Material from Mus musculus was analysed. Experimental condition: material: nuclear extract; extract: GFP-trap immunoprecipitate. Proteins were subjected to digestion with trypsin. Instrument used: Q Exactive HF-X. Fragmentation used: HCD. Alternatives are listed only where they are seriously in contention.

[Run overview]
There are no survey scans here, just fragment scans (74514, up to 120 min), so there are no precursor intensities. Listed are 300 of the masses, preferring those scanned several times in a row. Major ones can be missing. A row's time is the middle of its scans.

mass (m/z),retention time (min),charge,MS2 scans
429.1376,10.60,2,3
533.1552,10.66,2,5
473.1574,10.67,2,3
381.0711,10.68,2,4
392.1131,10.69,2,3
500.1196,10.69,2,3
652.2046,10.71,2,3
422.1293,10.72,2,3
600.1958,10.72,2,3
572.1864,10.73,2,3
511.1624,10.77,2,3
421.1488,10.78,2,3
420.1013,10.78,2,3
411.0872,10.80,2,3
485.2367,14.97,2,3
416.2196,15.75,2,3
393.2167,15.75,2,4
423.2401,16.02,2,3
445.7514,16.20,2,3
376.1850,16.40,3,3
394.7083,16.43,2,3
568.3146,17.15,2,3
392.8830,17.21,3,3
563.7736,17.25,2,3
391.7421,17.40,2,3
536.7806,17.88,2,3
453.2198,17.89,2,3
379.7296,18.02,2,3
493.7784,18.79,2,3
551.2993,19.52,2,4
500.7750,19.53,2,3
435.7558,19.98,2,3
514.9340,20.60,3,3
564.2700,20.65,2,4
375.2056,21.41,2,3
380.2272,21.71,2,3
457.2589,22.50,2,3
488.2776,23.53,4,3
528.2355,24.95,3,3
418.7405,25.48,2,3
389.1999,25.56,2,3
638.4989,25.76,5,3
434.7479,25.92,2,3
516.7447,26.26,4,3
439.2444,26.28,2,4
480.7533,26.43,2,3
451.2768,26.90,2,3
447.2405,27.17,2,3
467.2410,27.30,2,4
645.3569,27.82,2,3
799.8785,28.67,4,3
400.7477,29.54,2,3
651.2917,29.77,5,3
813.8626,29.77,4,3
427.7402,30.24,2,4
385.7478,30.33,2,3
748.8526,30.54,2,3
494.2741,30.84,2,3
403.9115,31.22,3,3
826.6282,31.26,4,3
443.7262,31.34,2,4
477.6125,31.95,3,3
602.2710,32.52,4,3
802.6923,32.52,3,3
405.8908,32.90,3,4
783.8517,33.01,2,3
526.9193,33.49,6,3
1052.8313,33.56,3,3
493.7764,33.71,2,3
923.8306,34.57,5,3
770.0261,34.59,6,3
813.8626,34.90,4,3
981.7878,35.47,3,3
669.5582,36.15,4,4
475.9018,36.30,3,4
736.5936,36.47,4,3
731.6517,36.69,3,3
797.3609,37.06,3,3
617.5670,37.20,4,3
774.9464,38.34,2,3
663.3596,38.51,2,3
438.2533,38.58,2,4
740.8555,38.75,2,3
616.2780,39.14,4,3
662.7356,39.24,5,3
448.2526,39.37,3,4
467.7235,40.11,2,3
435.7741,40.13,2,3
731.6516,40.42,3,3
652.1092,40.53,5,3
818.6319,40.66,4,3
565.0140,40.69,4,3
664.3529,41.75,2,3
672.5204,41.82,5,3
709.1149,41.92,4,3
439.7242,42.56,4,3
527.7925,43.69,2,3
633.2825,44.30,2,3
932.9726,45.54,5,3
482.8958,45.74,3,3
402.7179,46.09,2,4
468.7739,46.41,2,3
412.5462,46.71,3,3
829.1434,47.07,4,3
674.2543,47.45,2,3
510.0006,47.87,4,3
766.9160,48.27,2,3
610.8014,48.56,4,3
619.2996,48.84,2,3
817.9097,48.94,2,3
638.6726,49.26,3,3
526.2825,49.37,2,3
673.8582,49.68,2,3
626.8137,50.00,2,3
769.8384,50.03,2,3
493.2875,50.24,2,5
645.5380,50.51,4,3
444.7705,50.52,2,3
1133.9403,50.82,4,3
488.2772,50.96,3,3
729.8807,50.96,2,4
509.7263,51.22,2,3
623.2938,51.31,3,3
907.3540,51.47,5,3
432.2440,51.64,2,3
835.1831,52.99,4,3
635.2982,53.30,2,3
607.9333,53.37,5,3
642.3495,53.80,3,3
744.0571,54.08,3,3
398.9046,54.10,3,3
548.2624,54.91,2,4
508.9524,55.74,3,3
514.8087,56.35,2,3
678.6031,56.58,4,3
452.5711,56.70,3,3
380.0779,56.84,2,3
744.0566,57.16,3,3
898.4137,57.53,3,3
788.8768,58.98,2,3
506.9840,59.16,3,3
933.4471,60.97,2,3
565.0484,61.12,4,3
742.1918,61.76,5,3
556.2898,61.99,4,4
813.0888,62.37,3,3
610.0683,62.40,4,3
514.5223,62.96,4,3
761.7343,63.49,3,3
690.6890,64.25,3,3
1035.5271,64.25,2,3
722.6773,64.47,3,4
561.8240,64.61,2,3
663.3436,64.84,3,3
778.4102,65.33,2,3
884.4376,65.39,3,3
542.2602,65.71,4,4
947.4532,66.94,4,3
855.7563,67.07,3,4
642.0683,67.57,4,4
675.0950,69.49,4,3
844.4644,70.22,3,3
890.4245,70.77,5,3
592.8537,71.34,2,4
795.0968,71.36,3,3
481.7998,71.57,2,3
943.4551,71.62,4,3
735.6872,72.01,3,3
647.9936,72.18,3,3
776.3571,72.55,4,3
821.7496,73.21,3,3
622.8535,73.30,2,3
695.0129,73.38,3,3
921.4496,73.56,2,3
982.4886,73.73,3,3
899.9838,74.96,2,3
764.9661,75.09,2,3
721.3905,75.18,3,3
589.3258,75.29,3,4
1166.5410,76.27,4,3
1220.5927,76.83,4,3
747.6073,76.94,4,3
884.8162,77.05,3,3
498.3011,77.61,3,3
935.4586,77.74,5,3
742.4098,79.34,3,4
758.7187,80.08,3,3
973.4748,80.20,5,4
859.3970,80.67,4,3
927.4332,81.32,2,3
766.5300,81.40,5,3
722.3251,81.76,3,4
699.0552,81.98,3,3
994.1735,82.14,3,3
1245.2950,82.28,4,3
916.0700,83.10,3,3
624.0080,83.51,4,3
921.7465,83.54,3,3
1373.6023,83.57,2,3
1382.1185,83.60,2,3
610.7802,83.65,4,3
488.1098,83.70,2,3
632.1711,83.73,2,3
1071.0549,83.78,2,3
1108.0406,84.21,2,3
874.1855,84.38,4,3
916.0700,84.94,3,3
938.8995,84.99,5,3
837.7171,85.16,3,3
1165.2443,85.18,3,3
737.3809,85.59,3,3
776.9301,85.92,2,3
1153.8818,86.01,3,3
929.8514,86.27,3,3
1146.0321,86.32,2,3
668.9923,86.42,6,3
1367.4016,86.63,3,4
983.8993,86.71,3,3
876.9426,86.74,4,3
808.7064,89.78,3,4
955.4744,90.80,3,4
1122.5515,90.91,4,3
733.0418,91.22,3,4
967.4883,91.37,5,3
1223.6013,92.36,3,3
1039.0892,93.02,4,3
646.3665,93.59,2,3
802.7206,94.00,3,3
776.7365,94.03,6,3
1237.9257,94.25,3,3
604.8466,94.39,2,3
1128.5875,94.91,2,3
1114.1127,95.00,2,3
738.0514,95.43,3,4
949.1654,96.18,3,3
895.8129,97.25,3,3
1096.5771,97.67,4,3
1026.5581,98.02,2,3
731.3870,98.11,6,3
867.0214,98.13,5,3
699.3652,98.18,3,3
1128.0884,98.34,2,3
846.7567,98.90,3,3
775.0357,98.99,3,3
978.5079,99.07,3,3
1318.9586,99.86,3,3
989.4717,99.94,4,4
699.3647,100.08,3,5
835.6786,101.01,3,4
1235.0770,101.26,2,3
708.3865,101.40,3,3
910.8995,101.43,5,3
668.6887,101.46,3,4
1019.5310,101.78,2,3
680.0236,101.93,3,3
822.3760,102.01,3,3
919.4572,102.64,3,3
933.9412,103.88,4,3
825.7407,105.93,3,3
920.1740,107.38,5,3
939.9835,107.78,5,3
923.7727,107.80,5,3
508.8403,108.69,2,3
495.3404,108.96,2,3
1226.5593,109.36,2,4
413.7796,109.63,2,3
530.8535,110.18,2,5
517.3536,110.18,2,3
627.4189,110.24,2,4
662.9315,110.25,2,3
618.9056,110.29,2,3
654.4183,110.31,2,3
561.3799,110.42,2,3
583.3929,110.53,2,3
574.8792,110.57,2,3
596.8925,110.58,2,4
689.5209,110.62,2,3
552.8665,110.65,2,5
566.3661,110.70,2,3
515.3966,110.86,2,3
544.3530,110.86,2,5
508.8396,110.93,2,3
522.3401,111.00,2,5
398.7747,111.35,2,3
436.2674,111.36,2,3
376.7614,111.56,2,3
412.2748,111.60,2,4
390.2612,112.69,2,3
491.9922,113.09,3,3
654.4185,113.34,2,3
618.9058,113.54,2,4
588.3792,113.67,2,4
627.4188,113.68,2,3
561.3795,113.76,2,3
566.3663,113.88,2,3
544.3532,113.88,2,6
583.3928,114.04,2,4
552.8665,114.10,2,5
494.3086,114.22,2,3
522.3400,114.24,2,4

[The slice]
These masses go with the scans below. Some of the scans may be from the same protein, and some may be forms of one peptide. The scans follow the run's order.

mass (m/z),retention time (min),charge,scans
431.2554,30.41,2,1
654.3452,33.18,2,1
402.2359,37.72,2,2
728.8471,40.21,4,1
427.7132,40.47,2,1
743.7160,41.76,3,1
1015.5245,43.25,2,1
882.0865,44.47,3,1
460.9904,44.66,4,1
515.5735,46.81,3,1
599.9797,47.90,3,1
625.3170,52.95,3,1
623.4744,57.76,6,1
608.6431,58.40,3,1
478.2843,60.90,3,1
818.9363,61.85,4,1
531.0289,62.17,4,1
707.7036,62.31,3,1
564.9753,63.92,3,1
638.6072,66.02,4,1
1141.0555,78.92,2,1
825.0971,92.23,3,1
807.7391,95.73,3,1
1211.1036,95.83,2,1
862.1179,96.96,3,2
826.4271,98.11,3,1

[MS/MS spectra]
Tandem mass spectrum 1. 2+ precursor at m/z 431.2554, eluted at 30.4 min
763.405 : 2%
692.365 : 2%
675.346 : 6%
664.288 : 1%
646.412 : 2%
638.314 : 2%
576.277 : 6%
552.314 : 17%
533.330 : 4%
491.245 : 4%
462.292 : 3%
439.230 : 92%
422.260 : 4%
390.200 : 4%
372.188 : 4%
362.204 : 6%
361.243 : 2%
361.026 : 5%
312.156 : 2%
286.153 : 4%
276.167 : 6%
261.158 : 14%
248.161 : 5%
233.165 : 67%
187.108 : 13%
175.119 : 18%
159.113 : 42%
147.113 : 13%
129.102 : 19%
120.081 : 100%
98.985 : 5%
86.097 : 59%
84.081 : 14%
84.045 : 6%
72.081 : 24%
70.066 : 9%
Hits:
  QSLATLTK, 0.99
From: Kazrin (Kazn, Q69ZS8)
Peaks accounted for: immonium Q-NH3 (84.045); immonium K-NH3 (84.081); immonium L/I (86.097); y1-H2O (129.102); y1 (147.113); y2 (248.161); b3-NH3 (312.156); y3 (361.243); y4 (462.292); y5 (533.330); y6 (646.412)

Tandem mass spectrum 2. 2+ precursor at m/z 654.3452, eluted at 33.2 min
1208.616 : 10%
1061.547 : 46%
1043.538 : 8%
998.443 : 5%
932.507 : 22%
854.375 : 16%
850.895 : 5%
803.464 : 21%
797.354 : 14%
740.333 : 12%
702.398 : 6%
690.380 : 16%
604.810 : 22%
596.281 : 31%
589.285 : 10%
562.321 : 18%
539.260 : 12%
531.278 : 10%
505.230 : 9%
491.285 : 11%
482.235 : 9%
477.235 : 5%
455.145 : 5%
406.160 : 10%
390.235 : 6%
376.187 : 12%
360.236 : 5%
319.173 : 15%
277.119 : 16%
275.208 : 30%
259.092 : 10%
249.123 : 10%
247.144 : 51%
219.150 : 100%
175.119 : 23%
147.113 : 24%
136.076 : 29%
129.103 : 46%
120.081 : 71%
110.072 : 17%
Hits:
  VFEELQATDKK, 0.99
From: Nuclear pore complex protein Nup107 (Nup107, Q8BH74)
Peaks accounted for: immonium F (120.081); y1-H2O (129.103); y1 (147.113); a2 (219.150); b2 (247.144); int FE-CO (249.123); int EE (259.092); y2 (275.208); int FE (277.119); b3 (376.187); y3 (390.235); int FEE (406.160); a4 (477.235); y4 (491.285); b4 (505.230); y9 2+ (531.278); y5 (562.321); y10 2+ (604.810); y6 (690.380); y7 (803.464); y8 (932.507); y9-H2O (1043.538); y9 (1061.547); y10 (1208.616)

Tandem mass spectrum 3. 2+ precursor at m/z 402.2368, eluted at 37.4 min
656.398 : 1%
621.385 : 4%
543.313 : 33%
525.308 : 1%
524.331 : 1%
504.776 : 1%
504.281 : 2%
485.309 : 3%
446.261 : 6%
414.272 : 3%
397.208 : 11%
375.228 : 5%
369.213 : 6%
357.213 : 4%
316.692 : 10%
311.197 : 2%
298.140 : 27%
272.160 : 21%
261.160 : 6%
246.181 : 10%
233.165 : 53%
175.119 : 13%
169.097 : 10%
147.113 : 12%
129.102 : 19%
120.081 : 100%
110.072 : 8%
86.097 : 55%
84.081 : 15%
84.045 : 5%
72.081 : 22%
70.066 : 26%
Hits:
  FLPAEVK, 0.99
From: Protein Wiz (Wiz, O88286) (or a close relative)
Peaks accounted for: immonium P (70.066); immonium V (72.081); immonium E-H2O (84.045); immonium K-NH3 (84.081); immonium L/I (86.097); immonium F (120.081); y1-H2O (129.102); y1 (147.113); int PA (169.097); a2 (233.165); y2 (246.181); b2 (261.160); y5 2+ (272.160); int PAE (298.140); y3-H2O (357.213); y3 (375.228); int PAEV (397.208); y4 (446.261); y5-H2O (525.308); y5 (543.313); y6 (656.398)

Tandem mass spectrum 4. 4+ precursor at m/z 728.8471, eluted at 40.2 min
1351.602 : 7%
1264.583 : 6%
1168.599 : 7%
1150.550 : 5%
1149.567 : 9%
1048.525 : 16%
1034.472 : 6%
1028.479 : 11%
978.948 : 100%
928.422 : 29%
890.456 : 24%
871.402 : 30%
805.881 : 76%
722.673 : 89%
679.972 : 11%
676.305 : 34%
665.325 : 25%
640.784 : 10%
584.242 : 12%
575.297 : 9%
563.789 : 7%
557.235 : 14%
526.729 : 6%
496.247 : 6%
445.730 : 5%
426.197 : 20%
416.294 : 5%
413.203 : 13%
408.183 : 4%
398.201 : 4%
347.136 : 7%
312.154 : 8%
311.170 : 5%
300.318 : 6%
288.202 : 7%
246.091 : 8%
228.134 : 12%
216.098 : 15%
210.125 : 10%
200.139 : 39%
Hits:
  KDNGEFSHHDLAPSLDTGTTEEDRLK, 0.90
From: Nuclear pore complex protein Nup107 (Nup107, Q8BH74)
Peaks accounted for: y3-NH3 2+ (200.139); int PSLD (413.203); y3 (416.294); y7 2+ (445.730); y8 2+ (496.247); b9 2+ (526.729); y10 2+ (575.297); b10 2+ (584.242); b11 2+ (640.784); b12 2+ (676.305); y7 (890.456); y9 (1048.525); y10 (1149.567); y11 (1264.583); b12 (1351.602)

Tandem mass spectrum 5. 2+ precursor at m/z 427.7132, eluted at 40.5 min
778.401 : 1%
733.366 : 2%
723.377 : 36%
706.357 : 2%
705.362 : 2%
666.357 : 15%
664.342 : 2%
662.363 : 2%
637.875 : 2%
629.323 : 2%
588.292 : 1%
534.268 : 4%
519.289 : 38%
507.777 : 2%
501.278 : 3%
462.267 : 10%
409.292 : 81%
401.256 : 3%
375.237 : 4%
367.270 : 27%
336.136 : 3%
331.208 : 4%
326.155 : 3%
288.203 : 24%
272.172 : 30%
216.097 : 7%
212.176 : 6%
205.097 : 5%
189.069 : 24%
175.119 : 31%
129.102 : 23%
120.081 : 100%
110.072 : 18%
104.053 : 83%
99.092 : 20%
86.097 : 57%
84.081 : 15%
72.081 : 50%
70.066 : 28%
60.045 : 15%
Hits:
  MGFGSISR, 0.99
From: Kazrin (Kazn, Q69ZS8)
Peaks accounted for: immonium S (60.045); immonium L/I (86.097); immonium M (104.053); immonium F (120.081); y1 (175.119); b2 (189.069); int GF (205.097); b3 (336.136); y3 (375.237); y4 (462.267); y5-H2O (501.278); y5 (519.289); y6 (666.357); y7-H2O (705.362); y7-NH3 (706.357); y7 (723.377)

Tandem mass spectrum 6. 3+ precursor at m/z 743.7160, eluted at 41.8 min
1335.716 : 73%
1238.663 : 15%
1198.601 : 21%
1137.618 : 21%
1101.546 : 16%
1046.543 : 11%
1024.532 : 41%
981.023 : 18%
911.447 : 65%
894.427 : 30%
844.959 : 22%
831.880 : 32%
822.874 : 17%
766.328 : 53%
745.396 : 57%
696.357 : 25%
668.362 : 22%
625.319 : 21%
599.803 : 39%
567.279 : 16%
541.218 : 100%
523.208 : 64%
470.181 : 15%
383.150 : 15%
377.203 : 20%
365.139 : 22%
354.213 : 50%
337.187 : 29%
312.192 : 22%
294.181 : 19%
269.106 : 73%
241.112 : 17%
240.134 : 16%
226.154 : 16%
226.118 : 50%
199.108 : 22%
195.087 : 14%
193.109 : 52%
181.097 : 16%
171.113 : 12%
Hits:
  HMNSAPQKPTLLSQATFTEK, 0.99
From: Nuclear pore complex protein Nup107 (Nup107, Q8BH74)
Peaks accounted for: int PT-CO (171.113); int PT-H2O (181.097); int PT (199.108); int PQ (226.118); int KP (226.154); a2 (241.112); b2 (269.106); int PTL-H2O (294.181); int PTL (312.192); int PQK (354.213); b3-H2O (365.139); y3 (377.203); b3 (383.150); b4 (470.181); b5-H2O (523.208); b5 (541.218); y5 (625.319); y12 2+ (668.362); y6 (696.357); b7 (766.328); y15 2+ (844.959); b8 (894.427); y8 (911.447); y18 2+ (981.023); y9 (1024.532); y19 2+ (1046.543); y10 (1137.618); y11 (1238.663); y12 (1335.716)

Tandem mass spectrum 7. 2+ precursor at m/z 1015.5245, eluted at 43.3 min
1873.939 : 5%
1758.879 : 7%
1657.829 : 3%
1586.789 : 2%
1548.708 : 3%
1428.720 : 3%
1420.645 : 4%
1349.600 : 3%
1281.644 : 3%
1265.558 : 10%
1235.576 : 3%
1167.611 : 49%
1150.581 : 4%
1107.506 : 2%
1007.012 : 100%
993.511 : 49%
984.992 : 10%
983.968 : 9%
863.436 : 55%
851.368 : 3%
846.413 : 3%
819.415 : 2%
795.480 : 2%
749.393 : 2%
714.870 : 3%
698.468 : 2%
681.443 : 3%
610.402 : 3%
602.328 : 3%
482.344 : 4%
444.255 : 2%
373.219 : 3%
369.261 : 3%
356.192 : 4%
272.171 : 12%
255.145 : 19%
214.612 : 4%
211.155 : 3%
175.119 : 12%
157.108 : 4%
Hits:
  RVLIQANQEDNFGTATPR, 0.99
From: Nuclear pore complex protein Nup107 (Nup107, Q8BH74)
Peaks accounted for: y1-H2O (157.108); y1 (175.119); y2-NH3 (255.145); y2 (272.171); y3-NH3 (356.192); b3 (369.261); y3 (373.219); y4 (444.255); b4 (482.344); y6 (602.328); b5 (610.402); b6 (681.443); b12 2+ (714.870); y7 (749.393); b7 (795.480); y8-NH3 (846.413); y8 (863.436); prec-NH3 2+ (1007.012); y10 (1107.506); b10-NH3 (1150.581); b10 (1167.611); y11 (1235.576); b11 (1281.644); y12 (1349.600); y13 (1420.645); b12 (1428.720); y14 (1548.708); b14 (1586.789); b15 (1657.829); b16 (1758.879); y17 (1873.939)

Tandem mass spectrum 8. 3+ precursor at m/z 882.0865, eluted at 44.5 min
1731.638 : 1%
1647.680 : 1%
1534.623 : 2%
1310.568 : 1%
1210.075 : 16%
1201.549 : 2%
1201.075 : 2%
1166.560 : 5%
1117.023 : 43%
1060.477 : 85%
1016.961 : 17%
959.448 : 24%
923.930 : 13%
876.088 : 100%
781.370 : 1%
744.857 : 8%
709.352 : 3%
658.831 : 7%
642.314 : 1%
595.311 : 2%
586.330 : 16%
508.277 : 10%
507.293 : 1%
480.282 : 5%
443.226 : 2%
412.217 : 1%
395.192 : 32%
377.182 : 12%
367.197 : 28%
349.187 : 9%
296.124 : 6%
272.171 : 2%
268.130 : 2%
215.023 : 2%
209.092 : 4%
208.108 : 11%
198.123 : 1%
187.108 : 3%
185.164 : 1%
Hits:
  QPSVISDASAAEGDRSSTPSDINSPR, 0.90
From: Kazrin (Kazn, Q69ZS8)
Peaks accounted for: int SV (187.108); a2 (198.123); b2-H2O (208.108); b2-NH3 (209.092); y2 (272.171); b3-NH3 (296.124); b4-NH3 (395.192); b4 (412.217); y8 2+ (443.226); b5-H2O (507.293); b5-NH3 (508.277); y5 (586.330); b6-NH3 (595.311); y12 2+ (658.831); b7-H2O (709.352); y14 2+ (744.857); b8-NH3 (781.370); prec-H2O 3+ (876.088); y18 2+ (923.930); y19 2+ (959.448); y20 2+ (1016.961); y21 2+ (1060.477); y22 2+ (1117.023); y23 2+ (1166.560); y24-H2O 2+ (1201.075); y24-NH3 2+ (1201.549); y24 2+ (1210.075); b14-H2O (1310.568)

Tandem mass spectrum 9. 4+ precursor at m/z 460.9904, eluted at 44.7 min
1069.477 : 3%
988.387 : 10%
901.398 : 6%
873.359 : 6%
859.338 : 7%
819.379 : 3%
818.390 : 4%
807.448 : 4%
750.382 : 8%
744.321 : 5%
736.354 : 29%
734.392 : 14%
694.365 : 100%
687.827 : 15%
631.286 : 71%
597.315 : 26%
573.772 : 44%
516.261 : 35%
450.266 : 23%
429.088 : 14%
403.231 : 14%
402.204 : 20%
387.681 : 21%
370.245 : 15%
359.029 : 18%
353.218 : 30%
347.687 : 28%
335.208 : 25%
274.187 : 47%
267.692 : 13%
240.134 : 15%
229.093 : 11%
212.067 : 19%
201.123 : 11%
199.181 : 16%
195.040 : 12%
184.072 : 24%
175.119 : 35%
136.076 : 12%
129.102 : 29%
Hits:
  QKLPLDDLDREDEVR, 0.99
From: Nuclear pore complex protein Nup107 (Nup107, Q8BH74)
Peaks accounted for: y1 (175.119); b2-NH3 (240.134); y2 (274.187); b3-NH3 (353.218); b3 (370.245); y6 2+ (402.204); y3 (403.231); y8 2+ (516.261); y9 2+ (573.772); y10 2+ (631.286); y11 2+ (687.827); y12 2+ (736.354); y7-NH3 (901.398)

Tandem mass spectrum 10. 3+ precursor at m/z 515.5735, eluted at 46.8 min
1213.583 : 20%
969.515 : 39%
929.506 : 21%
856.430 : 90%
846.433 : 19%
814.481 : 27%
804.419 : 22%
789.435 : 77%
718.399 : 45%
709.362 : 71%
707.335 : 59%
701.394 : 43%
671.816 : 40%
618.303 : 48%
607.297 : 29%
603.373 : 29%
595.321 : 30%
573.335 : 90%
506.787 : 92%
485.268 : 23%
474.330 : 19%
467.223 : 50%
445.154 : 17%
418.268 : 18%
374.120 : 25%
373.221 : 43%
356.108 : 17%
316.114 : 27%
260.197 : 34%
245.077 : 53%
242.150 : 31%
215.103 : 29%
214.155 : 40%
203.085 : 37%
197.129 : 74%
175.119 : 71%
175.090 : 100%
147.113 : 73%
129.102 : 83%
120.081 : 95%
Hits:
  MAEDELFNKYER, 0.99
From: Nuclear pore complex protein Nup107 (Nup107, Q8BH74)
Peaks accounted for: immonium F (120.081); a2 (175.090); y1 (175.119); b2 (203.085); int ED (245.077); int AED (316.114); int EDE-H2O (356.108); int EDE (374.120); int AEDE (445.154); y3 (467.223); y4 (595.321); y9 2+ (607.297); y10 2+ (671.816); y11 2+ (707.335); y5 (709.362); y6 (856.430); y7 (969.515); y9 (1213.583)
Looks chimeric with: QLADETLLK/2 at m/z 515.79, with y1 (147.113); b2 (242.150); y2 (260.197); y4 (474.330); y5 (603.373); y6 (718.399); y7 (789.435)

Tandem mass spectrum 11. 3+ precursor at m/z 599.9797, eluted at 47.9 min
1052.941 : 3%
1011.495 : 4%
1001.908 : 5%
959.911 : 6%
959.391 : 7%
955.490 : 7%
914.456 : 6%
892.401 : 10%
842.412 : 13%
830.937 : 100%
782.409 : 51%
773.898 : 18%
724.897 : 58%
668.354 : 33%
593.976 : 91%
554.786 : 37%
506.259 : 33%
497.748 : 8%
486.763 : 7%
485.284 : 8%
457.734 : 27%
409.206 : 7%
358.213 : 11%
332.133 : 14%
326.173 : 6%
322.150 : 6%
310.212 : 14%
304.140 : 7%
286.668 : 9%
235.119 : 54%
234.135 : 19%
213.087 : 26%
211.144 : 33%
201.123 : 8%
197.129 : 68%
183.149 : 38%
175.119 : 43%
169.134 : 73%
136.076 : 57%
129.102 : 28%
Hits:
  HPDISYILGTEGRSPR, 0.90
From: Nuclear pore complex protein Nup107 (Nup107, Q8BH74)
Peaks accounted for: immonium Y (136.076); y1 (175.119); int IS (201.123); int PD (213.087); b2 (235.119); y5 2+ (286.668); a3 (322.150); int PDI (326.173); b3-H2O (332.133); y9 2+ (486.763); prec-H2O 3+ (593.976); y12 2+ (668.354); y13 2+ (724.897); y14-NH3 2+ (773.898); y14 2+ (782.409); y15 2+ (830.937); y8-NH3 (842.412); y9-NH3 (955.490)

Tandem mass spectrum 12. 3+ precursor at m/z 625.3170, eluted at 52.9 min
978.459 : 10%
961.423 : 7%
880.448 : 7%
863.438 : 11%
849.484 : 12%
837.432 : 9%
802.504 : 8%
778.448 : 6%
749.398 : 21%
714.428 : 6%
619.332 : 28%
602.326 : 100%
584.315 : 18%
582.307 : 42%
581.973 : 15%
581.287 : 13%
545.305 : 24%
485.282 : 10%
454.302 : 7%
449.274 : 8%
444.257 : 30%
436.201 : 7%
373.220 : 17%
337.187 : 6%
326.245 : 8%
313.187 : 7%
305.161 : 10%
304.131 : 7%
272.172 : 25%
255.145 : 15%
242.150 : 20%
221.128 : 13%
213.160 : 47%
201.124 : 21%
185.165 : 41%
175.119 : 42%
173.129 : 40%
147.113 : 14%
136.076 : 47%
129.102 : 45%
Compared with scan 7, this peptide measures about 156.11 Da lighter. The peaks in common include that scan's y1, y2, y3, y4, y6, y7 and y8. Shifted by that mass: that scan's b3 to 213.160 (b2 here), b4 to 326.245 (b3 here), b5 to 454.302 (b4 here).
Hits:
  VLIQANQEDNFGTATPR, 0.99
From: Nuclear pore complex protein Nup107 (Nup107, Q8BH74)
Peaks accounted for: y1 (175.119); a2 (185.165); b2 (213.160); int IQ (242.150); y2-NH3 (255.145); y2 (272.172); int IQA (313.187); b3 (326.245); y3 (373.220); y4 (444.257); b4 (454.302); y5 (545.305); y6-H2O (584.315); y6 (602.326); y7 (749.398); y8 (863.438); y9 (978.459)

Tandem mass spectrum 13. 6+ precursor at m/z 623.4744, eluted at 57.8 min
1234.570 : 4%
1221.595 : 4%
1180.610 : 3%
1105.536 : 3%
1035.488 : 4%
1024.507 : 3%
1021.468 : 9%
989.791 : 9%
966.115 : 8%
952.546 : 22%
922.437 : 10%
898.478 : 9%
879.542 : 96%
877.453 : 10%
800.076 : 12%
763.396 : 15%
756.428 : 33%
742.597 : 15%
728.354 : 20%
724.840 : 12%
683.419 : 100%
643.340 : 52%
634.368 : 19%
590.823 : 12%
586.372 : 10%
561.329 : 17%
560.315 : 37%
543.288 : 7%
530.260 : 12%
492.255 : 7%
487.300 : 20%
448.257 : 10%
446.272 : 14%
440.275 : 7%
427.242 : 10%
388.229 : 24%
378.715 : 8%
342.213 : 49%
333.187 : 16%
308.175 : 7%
Hits:
  REMLPGTLHGEPHPSEGPWGTPREDMAPLNLSAR, 0.60
  another sequence or form, 0.40
From: Protein Wiz (Wiz, O88286), if the peptide is right
Peaks accounted for: y3 (333.187); y4 (446.272); y5 (560.315); b13 2+ (728.354); b8 (898.478); b11 (1221.595)

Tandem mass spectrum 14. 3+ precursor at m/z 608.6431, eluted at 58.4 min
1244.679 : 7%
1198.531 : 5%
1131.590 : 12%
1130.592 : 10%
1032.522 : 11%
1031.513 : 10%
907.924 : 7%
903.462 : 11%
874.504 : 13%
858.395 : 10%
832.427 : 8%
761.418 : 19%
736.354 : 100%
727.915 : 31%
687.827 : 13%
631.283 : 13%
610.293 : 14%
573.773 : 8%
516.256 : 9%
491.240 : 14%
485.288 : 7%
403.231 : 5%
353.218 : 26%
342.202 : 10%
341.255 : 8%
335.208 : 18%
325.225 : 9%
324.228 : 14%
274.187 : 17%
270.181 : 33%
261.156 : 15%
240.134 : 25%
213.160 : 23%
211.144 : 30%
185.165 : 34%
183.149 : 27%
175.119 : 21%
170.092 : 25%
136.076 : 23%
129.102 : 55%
Relative to scan 9, the neutral mass is about 17.03 Da lighter. Recurring here: that scan's y1, y2, y3, y8 2+, y9 2+, y10 2+, y11 2+ and y12 2+. Shifted by that mass: scan 9's b3 to 353.218.
Hits:
  (pyro)-QKLPLDDLDREDEVR, 0.99
From: Nuclear pore complex protein Nup107 (Nup107, Q8BH74)
Peaks accounted for: y1 (175.119); b2 (240.134); y2 (274.187); int LPL (324.228); a3 (325.225); b3-H2O (335.208); b3 (353.218); y3 (403.231); y12 3+ (491.240); y8 2+ (516.256); y9 2+ (573.773); y10 2+ (631.283); y11 2+ (687.827); y12 2+ (736.354); y8 (1031.513); y8 isotope (1032.522)

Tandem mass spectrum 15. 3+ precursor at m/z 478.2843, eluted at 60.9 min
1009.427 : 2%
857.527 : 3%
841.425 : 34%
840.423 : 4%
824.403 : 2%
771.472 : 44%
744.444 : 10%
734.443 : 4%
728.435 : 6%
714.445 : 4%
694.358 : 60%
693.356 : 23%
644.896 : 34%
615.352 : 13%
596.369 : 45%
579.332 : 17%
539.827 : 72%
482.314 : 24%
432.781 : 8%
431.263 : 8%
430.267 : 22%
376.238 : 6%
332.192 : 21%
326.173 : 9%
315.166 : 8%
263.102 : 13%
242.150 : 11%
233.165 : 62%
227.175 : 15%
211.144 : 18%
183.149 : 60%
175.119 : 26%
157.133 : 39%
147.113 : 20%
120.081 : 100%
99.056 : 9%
Hits:
  GSPIDVLHGLIRR, 0.99
From: a variant or close relative of Protein Wiz (Wiz, O88286)
Peaks accounted for: y1 (175.119); int PID (326.173); y6 2+ (376.238); y11 3+ (430.267); y7 2+ (432.781); y8 2+ (482.314); y9 2+ (539.827); y10 2+ (596.369); y11 2+ (644.896); y6-NH3 (734.443)
Looks chimeric with: LFDFVNAK/2 at m/z 477.26, with y1 (147.113); y3 (332.192); y4 (431.263); y6 (693.356); y7 (840.423)

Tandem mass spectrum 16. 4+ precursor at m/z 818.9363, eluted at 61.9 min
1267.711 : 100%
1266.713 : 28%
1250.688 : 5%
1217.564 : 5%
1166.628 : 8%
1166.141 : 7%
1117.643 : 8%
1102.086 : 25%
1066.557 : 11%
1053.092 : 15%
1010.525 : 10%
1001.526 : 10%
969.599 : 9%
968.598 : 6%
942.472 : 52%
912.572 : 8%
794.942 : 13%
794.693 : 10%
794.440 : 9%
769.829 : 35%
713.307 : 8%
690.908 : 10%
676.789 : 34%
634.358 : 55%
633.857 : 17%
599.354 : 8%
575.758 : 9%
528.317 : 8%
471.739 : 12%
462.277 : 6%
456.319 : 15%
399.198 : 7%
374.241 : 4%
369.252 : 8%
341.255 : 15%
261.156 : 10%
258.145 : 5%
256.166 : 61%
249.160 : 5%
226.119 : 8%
Hits:
  KSNS(ph)PKEFLAGAARPGLLTLAKPMDAPAVNK, 0.45
  KS(ph)NSPKEFLAGAARPGLLTLAKPMDAPAVNK, 0.10
  another sequence or form, 0.45
From: Protein Wiz (Wiz, O88286), if the peptide is right
Peaks accounted for, assuming the first: int KE (258.145); y2 (261.156); b4-H3PO4 (399.198); y9 2+ (471.739); y5 (528.317); y6 (599.354); prec-H3PO4 4+ (794.440); prec-H3PO4 4+ isotope (794.693); prec-H3PO4 4+ 2nd isotope (794.942); y9 (942.472); b19-NH3 2+ (1001.526); b21-H3PO4 2+ (1053.092); b20 2+ (1066.557); b21 2+ (1102.086); b22 2+ (1166.141); y25-NH3 2+ (1267.711)

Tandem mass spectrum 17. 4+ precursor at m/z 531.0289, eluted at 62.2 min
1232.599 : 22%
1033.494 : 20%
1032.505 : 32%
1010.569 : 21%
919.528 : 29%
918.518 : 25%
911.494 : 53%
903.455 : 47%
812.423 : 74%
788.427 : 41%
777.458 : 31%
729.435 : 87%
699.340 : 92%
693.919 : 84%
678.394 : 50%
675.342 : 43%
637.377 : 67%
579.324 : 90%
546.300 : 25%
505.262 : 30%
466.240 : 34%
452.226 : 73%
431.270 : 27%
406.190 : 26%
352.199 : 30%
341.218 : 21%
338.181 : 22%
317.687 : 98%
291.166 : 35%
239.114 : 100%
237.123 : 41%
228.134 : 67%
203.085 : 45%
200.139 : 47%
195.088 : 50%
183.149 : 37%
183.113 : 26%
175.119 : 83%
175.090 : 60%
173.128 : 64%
Hits:
  SLHNPIVQSLEDLEDQKR, 0.99
From: Kazrin (Kazn, Q69ZS8)
Peaks accounted for: a2 (173.128); y1 (175.119); b2-H2O (183.113); b3 (338.181); int IVQ (341.218); y3 (431.270); b4 (452.226); y4 (546.300); y5 (675.342); y6 (788.427); y7 (903.455); y8 (1032.505); y10 (1232.599)

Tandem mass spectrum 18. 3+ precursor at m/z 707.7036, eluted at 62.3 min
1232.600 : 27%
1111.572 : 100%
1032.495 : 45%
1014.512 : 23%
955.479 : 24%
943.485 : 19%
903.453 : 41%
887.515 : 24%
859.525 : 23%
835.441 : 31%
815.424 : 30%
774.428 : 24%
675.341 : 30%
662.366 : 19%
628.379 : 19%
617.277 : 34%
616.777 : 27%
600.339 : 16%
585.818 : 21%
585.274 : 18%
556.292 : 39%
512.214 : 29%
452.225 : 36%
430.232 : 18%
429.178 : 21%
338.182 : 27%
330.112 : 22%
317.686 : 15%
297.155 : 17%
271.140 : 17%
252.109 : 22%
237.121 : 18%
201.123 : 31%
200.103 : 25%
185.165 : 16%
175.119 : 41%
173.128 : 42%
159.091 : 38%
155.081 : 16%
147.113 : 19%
Same neutral mass as scan 17, in a different charge state and at about the same time. Recurring here: scan 17's b3, b4, y1, y5, y7, y8 and y10.
Hits:
  SLHNPIVQSLEDLEDQKR, 0.99
From: Kazrin (Kazn, Q69ZS8)
Peaks accounted for: a2 (173.128); y1 (175.119); b2 (201.123); b3 (338.182); b4 (452.225); b6 (662.366); y5 (675.341); y14 2+ (835.441); y7 (903.453); y8 (1032.495); y10 (1232.600)

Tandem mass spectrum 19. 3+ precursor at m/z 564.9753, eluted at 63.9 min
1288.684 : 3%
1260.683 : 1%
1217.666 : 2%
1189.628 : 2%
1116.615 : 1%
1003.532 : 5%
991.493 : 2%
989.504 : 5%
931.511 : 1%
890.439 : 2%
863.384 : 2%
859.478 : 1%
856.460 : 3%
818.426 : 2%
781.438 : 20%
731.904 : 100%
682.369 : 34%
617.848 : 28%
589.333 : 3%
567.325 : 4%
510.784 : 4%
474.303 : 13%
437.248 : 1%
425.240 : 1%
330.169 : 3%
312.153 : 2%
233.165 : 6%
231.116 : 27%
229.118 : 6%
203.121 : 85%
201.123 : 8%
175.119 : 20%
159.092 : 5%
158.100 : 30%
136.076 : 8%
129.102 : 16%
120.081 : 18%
Hits:
  MVVETLFQRDSLVR, 0.99
From: Nuclear pore complex protein Nup107 (Nup107, Q8BH74)
Peaks accounted for: immonium F (120.081); y1 (175.119); int SL (201.123); a2 (203.121); int VE (229.118); b2 (231.116); y7 2+ (437.248); y4 (474.303); y8 2+ (510.784); y9 2+ (567.325); y5 (589.333); y10 2+ (617.848); y11 2+ (682.369); y12 2+ (731.904); y13 2+ (781.438); y7-NH3 (856.460); y8-NH3 (1003.532); y9-NH3 (1116.615); y10-NH3 (1217.666)

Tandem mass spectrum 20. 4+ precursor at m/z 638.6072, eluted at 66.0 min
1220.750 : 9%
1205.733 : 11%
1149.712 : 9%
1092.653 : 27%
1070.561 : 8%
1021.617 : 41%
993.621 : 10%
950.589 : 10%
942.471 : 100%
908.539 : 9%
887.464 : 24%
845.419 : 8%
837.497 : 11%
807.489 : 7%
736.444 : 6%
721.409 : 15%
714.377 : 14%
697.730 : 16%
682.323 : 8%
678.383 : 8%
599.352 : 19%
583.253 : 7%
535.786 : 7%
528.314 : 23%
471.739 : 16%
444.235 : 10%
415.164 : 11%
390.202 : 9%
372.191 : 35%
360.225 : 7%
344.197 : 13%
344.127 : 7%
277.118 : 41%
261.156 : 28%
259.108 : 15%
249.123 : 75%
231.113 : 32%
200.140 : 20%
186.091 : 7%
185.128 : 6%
Hits:
  EFLAGAARPGLLTLAKPMDAPAVNK, 0.99
From: Protein Wiz (Wiz, O88286)
Peaks accounted for: int LA (185.128); int AK (200.140); a2 (249.123); b2-H2O (259.108); y2 (261.156); b2 (277.118); int PMD (344.127); y3 (360.225); b3-H2O (372.191); b3 (390.202); int PMDA (415.164); y9 2+ (471.739); y5 (528.314); y10 2+ (535.786); int PMDAPA (583.253); y6 (599.352); y21 3+ (697.730); y7 (714.377); y22 3+ (721.409); y8 (845.419); y9 (942.471); y10 (1070.561)

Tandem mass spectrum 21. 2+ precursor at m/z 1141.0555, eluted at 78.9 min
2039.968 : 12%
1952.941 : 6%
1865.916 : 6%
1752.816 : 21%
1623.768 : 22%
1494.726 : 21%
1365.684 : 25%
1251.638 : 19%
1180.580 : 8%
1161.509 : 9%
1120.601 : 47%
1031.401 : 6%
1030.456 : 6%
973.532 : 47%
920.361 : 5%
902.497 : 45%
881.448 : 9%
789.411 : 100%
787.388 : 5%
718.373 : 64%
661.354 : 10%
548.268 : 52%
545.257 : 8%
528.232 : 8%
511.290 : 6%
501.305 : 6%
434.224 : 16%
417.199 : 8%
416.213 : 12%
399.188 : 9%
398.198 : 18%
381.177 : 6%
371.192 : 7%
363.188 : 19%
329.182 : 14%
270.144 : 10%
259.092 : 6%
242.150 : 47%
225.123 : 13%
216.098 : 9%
Hits:
  IQSSLEEENMFAIAGINASEK, 0.99
From: Nuclear pore complex protein Nup107 (Nup107, Q8BH74)
Peaks accounted for: int QS (216.098); b2-NH3 (225.123); b2 (242.150); int EE (259.092); b3 (329.182); y3 (363.188); b4-NH3 (399.188); b4 (416.213); y4-NH3 (417.199); y4 (434.224); b5-H2O (511.290); y5 (548.268); y6 (661.354); y7 (718.373); b7 (787.388); y8 (789.411); y9 (902.497); y10 (973.532); y11 (1120.601); b10 (1161.509); y12 (1251.638); y13 (1365.684); y14 (1494.726); y15 (1623.768); y16 (1752.816); y18 (1952.941); y19 (2039.968)

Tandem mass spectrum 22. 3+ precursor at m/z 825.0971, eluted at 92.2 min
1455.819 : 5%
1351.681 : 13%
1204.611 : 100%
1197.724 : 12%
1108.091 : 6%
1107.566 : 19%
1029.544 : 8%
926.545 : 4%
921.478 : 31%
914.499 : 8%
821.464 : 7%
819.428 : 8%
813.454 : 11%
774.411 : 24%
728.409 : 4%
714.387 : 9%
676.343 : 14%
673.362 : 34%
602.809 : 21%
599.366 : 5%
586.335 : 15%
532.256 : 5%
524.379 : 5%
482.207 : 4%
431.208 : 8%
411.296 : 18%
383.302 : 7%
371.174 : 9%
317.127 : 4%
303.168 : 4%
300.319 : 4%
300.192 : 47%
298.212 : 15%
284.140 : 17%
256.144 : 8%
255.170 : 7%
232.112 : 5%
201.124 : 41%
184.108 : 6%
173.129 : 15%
Hits:
  QMGVTEWSVNGSPIDTLREILK, 0.90
From: Protein Wiz (Wiz, O88286)
Peaks accounted for: a2 (232.112); b3 (317.127); y10 2+ (599.366); y13 2+ (728.409); prec-NH3 3+ (819.428); y15 2+ (821.464); y16 2+ (914.499); y18 2+ (1029.544); b20 2+ (1107.566); y10 (1197.724); y13 (1455.819)
Looks chimeric with: SLVFPWFTPGSSGLR/2 at m/z 825.94, with b2 (201.124); b3 (300.192); y7 (673.362); y8 (774.411); y9 (921.478); y11 (1204.611); y12 (1351.681)

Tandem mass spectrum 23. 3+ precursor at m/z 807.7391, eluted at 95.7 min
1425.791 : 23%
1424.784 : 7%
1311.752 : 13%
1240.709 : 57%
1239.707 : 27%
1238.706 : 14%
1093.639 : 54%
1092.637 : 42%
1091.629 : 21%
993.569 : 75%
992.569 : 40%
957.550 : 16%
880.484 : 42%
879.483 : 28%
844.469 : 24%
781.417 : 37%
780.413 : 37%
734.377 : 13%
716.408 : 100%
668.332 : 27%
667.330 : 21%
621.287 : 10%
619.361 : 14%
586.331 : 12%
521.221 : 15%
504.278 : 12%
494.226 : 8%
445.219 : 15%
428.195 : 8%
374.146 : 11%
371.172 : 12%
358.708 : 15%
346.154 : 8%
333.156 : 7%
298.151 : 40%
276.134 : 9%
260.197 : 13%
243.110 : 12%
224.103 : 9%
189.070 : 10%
Hits:
  LSCQPMLSVDDFQLQPPVTFR, 0.90
From: Nucleoplasmin-3 (Npm3, Q9CPP0)
Peaks accounted for: a3 (276.134); y6 2+ (358.708); y5 (619.361); y6 (716.408); y7 (844.469); y8 (957.550)
Looks chimeric with: GMGGAFVLVLYDEIK/2 at m/z 806.43, with b2 (189.070); y2 (260.197); b6 (521.221); y5 (667.330); y6 (780.413); y7 (879.483); y8 (992.569); y9 (1091.629); y10 (1238.706)

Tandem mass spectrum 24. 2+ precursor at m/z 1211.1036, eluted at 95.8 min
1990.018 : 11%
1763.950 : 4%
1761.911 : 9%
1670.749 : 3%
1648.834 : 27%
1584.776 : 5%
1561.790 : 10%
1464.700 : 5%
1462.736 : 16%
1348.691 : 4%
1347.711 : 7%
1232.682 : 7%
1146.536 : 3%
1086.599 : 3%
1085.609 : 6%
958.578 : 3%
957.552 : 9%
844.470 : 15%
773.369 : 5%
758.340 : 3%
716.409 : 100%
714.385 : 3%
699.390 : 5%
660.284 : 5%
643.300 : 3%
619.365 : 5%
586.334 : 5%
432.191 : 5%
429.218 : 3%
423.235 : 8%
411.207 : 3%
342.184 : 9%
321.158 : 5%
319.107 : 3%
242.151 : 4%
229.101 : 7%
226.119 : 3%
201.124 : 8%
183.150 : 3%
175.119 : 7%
Same neutral mass as scan 23, in a different charge state and at about the same time. Recurring here: scan 23's y6, y7 and y8.
Hits:
  LSCQPMLSVDDFQLQPPVTFR, 0.99
From: Nucleoplasmin-3 (Npm3, Q9CPP0)
Peaks accounted for: y1 (175.119); b2 (201.124); int QP (226.119); int PM (229.101); int QL (242.151); int SCQ (319.107); int PML (342.184); y3 (423.235); int PMLS (429.218); b4 (432.191); b6 (660.284); y6-NH3 (699.390); y6 (716.409); b7 (773.369); y7 (844.470); y8 (957.552); y9 (1085.609); y10 (1232.682); y11 (1347.711); y12 (1462.736); y13 (1561.790); y14 (1648.834); y15 (1761.911); y17 (1990.018)

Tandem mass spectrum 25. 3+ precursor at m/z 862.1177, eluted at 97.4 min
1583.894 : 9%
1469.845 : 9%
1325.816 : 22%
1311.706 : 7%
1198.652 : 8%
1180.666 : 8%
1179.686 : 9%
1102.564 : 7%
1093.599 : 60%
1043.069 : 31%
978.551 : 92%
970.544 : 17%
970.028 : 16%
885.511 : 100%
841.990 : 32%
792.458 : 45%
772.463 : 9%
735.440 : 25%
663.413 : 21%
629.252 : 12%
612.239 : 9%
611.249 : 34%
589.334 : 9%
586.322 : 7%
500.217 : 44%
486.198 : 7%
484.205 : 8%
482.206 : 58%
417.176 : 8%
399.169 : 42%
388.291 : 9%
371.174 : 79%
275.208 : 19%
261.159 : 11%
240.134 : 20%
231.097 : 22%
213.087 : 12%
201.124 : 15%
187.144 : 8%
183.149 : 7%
Hits:
  (pyro)-QMGVTEWSVNGSPIDTLREILKK, 0.90
From: Protein Wiz (Wiz, O88286)
Peaks accounted for: int VT (201.124); int TE-H2O (213.087); int TE (231.097); y2 (275.208); a4 (371.174); y3 (388.291); b4 (399.169); int TEW (417.176); b5-H2O (482.206); b5 (500.217); b6-H2O (611.249); b6-NH3 (612.239); b6 (629.252); y11 2+ (663.413); y13 2+ (735.440); y14 2+ (792.458); y15 2+ (841.990); y16 2+ (885.511); y17-NH3 2+ (970.028); y17 2+ (978.551); y18 2+ (1043.069); y19 2+ (1093.599); y11 (1325.816); y13 (1469.845); y14 (1583.894)

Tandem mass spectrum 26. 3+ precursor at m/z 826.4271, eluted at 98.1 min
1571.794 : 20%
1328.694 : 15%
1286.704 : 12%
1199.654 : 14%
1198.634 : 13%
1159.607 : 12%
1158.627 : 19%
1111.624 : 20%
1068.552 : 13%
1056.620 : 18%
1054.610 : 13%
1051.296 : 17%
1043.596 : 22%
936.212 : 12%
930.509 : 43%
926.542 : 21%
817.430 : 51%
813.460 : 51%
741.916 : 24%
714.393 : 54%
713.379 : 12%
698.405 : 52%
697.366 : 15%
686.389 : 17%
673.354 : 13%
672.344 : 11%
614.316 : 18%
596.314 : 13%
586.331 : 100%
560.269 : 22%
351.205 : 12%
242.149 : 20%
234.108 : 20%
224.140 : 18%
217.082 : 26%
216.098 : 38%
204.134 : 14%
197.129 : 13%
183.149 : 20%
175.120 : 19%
Hits:
  LRESSLMLLDQGLDPLGYEIQS, 0.90
From: Nuclear pore complex protein Nup107 (Nup107, Q8BH74)
Peaks accounted for: y2-H2O (216.098); y2-NH3 (217.082); y2 (234.108); int PLGYE (560.269); b12 2+ (672.344); int PLGYEI (673.354); b6 (686.389); b7 (817.430); b8 (930.509); b9 (1043.596); b10 (1158.627); b14 (1571.794)

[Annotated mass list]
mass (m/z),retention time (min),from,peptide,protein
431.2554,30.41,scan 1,QSLATLTK,Kazn
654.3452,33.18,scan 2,VFEELQATDKK,Nup107
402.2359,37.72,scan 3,FLPAEVK,Wiz (or a close relative)
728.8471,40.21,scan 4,KDNGEFSHHDLAPSLDTGTTEEDRLK,Nup107
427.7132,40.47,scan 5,MGFGSISR,Kazn
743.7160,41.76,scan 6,HMNSAPQKPTLLSQATFTEK,Nup107
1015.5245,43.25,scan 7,RVLIQANQEDNFGTATPR,Nup107
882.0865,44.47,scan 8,QPSVISDASAAEGDRSSTPSDINSPR,Kazn
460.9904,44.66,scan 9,QKLPLDDLDREDEVR,Nup107
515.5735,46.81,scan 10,MAEDELFNKYER,Nup107
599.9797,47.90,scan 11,HPDISYILGTEGRSPR,Nup107
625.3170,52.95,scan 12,VLIQANQEDNFGTATPR,Nup107
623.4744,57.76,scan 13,REMLPGTLHGEPHPSEGPWGTPREDMAPLNLSAR (uncertain),"Wiz, if the peptide is right"
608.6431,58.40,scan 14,(pyro)-QKLPLDDLDREDEVR,Nup107
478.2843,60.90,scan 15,GSPIDVLHGLIRR,a variant or close relative of Wiz
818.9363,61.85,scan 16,KSNS(ph)PKEFLAGAARPGLLTLAKPMDAPAVNK (only a guess),"Wiz, if the peptide is right"
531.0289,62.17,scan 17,SLHNPIVQSLEDLEDQKR,Kazn
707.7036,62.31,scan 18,SLHNPIVQSLEDLEDQKR,Kazn
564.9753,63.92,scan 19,MVVETLFQRDSLVR,Nup107
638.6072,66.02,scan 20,EFLAGAARPGLLTLAKPMDAPAVNK,Wiz
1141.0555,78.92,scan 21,IQSSLEEENMFAIAGINASEK,Nup107
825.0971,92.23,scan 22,QMGVTEWSVNGSPIDTLREILK,Wiz
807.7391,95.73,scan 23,LSCQPMLSVDDFQLQPPVTFR,Npm3
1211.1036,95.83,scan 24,LSCQPMLSVDDFQLQPPVTFR,Npm3
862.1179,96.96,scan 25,(pyro)-QMGVTEWSVNGSPIDTLREILKK,Wiz
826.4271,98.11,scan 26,LRESSLMLLDQGLDPLGYEIQS,Nup107

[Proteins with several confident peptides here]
- Scans 1, 5, 8, 17 and 18: 4 peptides of Kazrin (Kazn, Q69ZS8). These scans cover residues 250-257, 320-345, 363-380 and 387-394 of its 779 residues.
- Scans 2, 4, 6, 7, 9, 10, 11, 12, 14, 19, 21 and 26: 11 peptides of Nuclear pore complex protein Nup107 (Nup107, Q8BH74). These scans cover residues 31-48, 74-89, 231-265, 332-346, 415-426, 493-503, 647-672, 767-786 and 905-926 of its 926 residues.
- Scans 3, 15, 20, 22 and 25: 5 peptides of Protein Wiz (Wiz, O88286) or of its close relatives. Scans 13 and 16 may belong here too.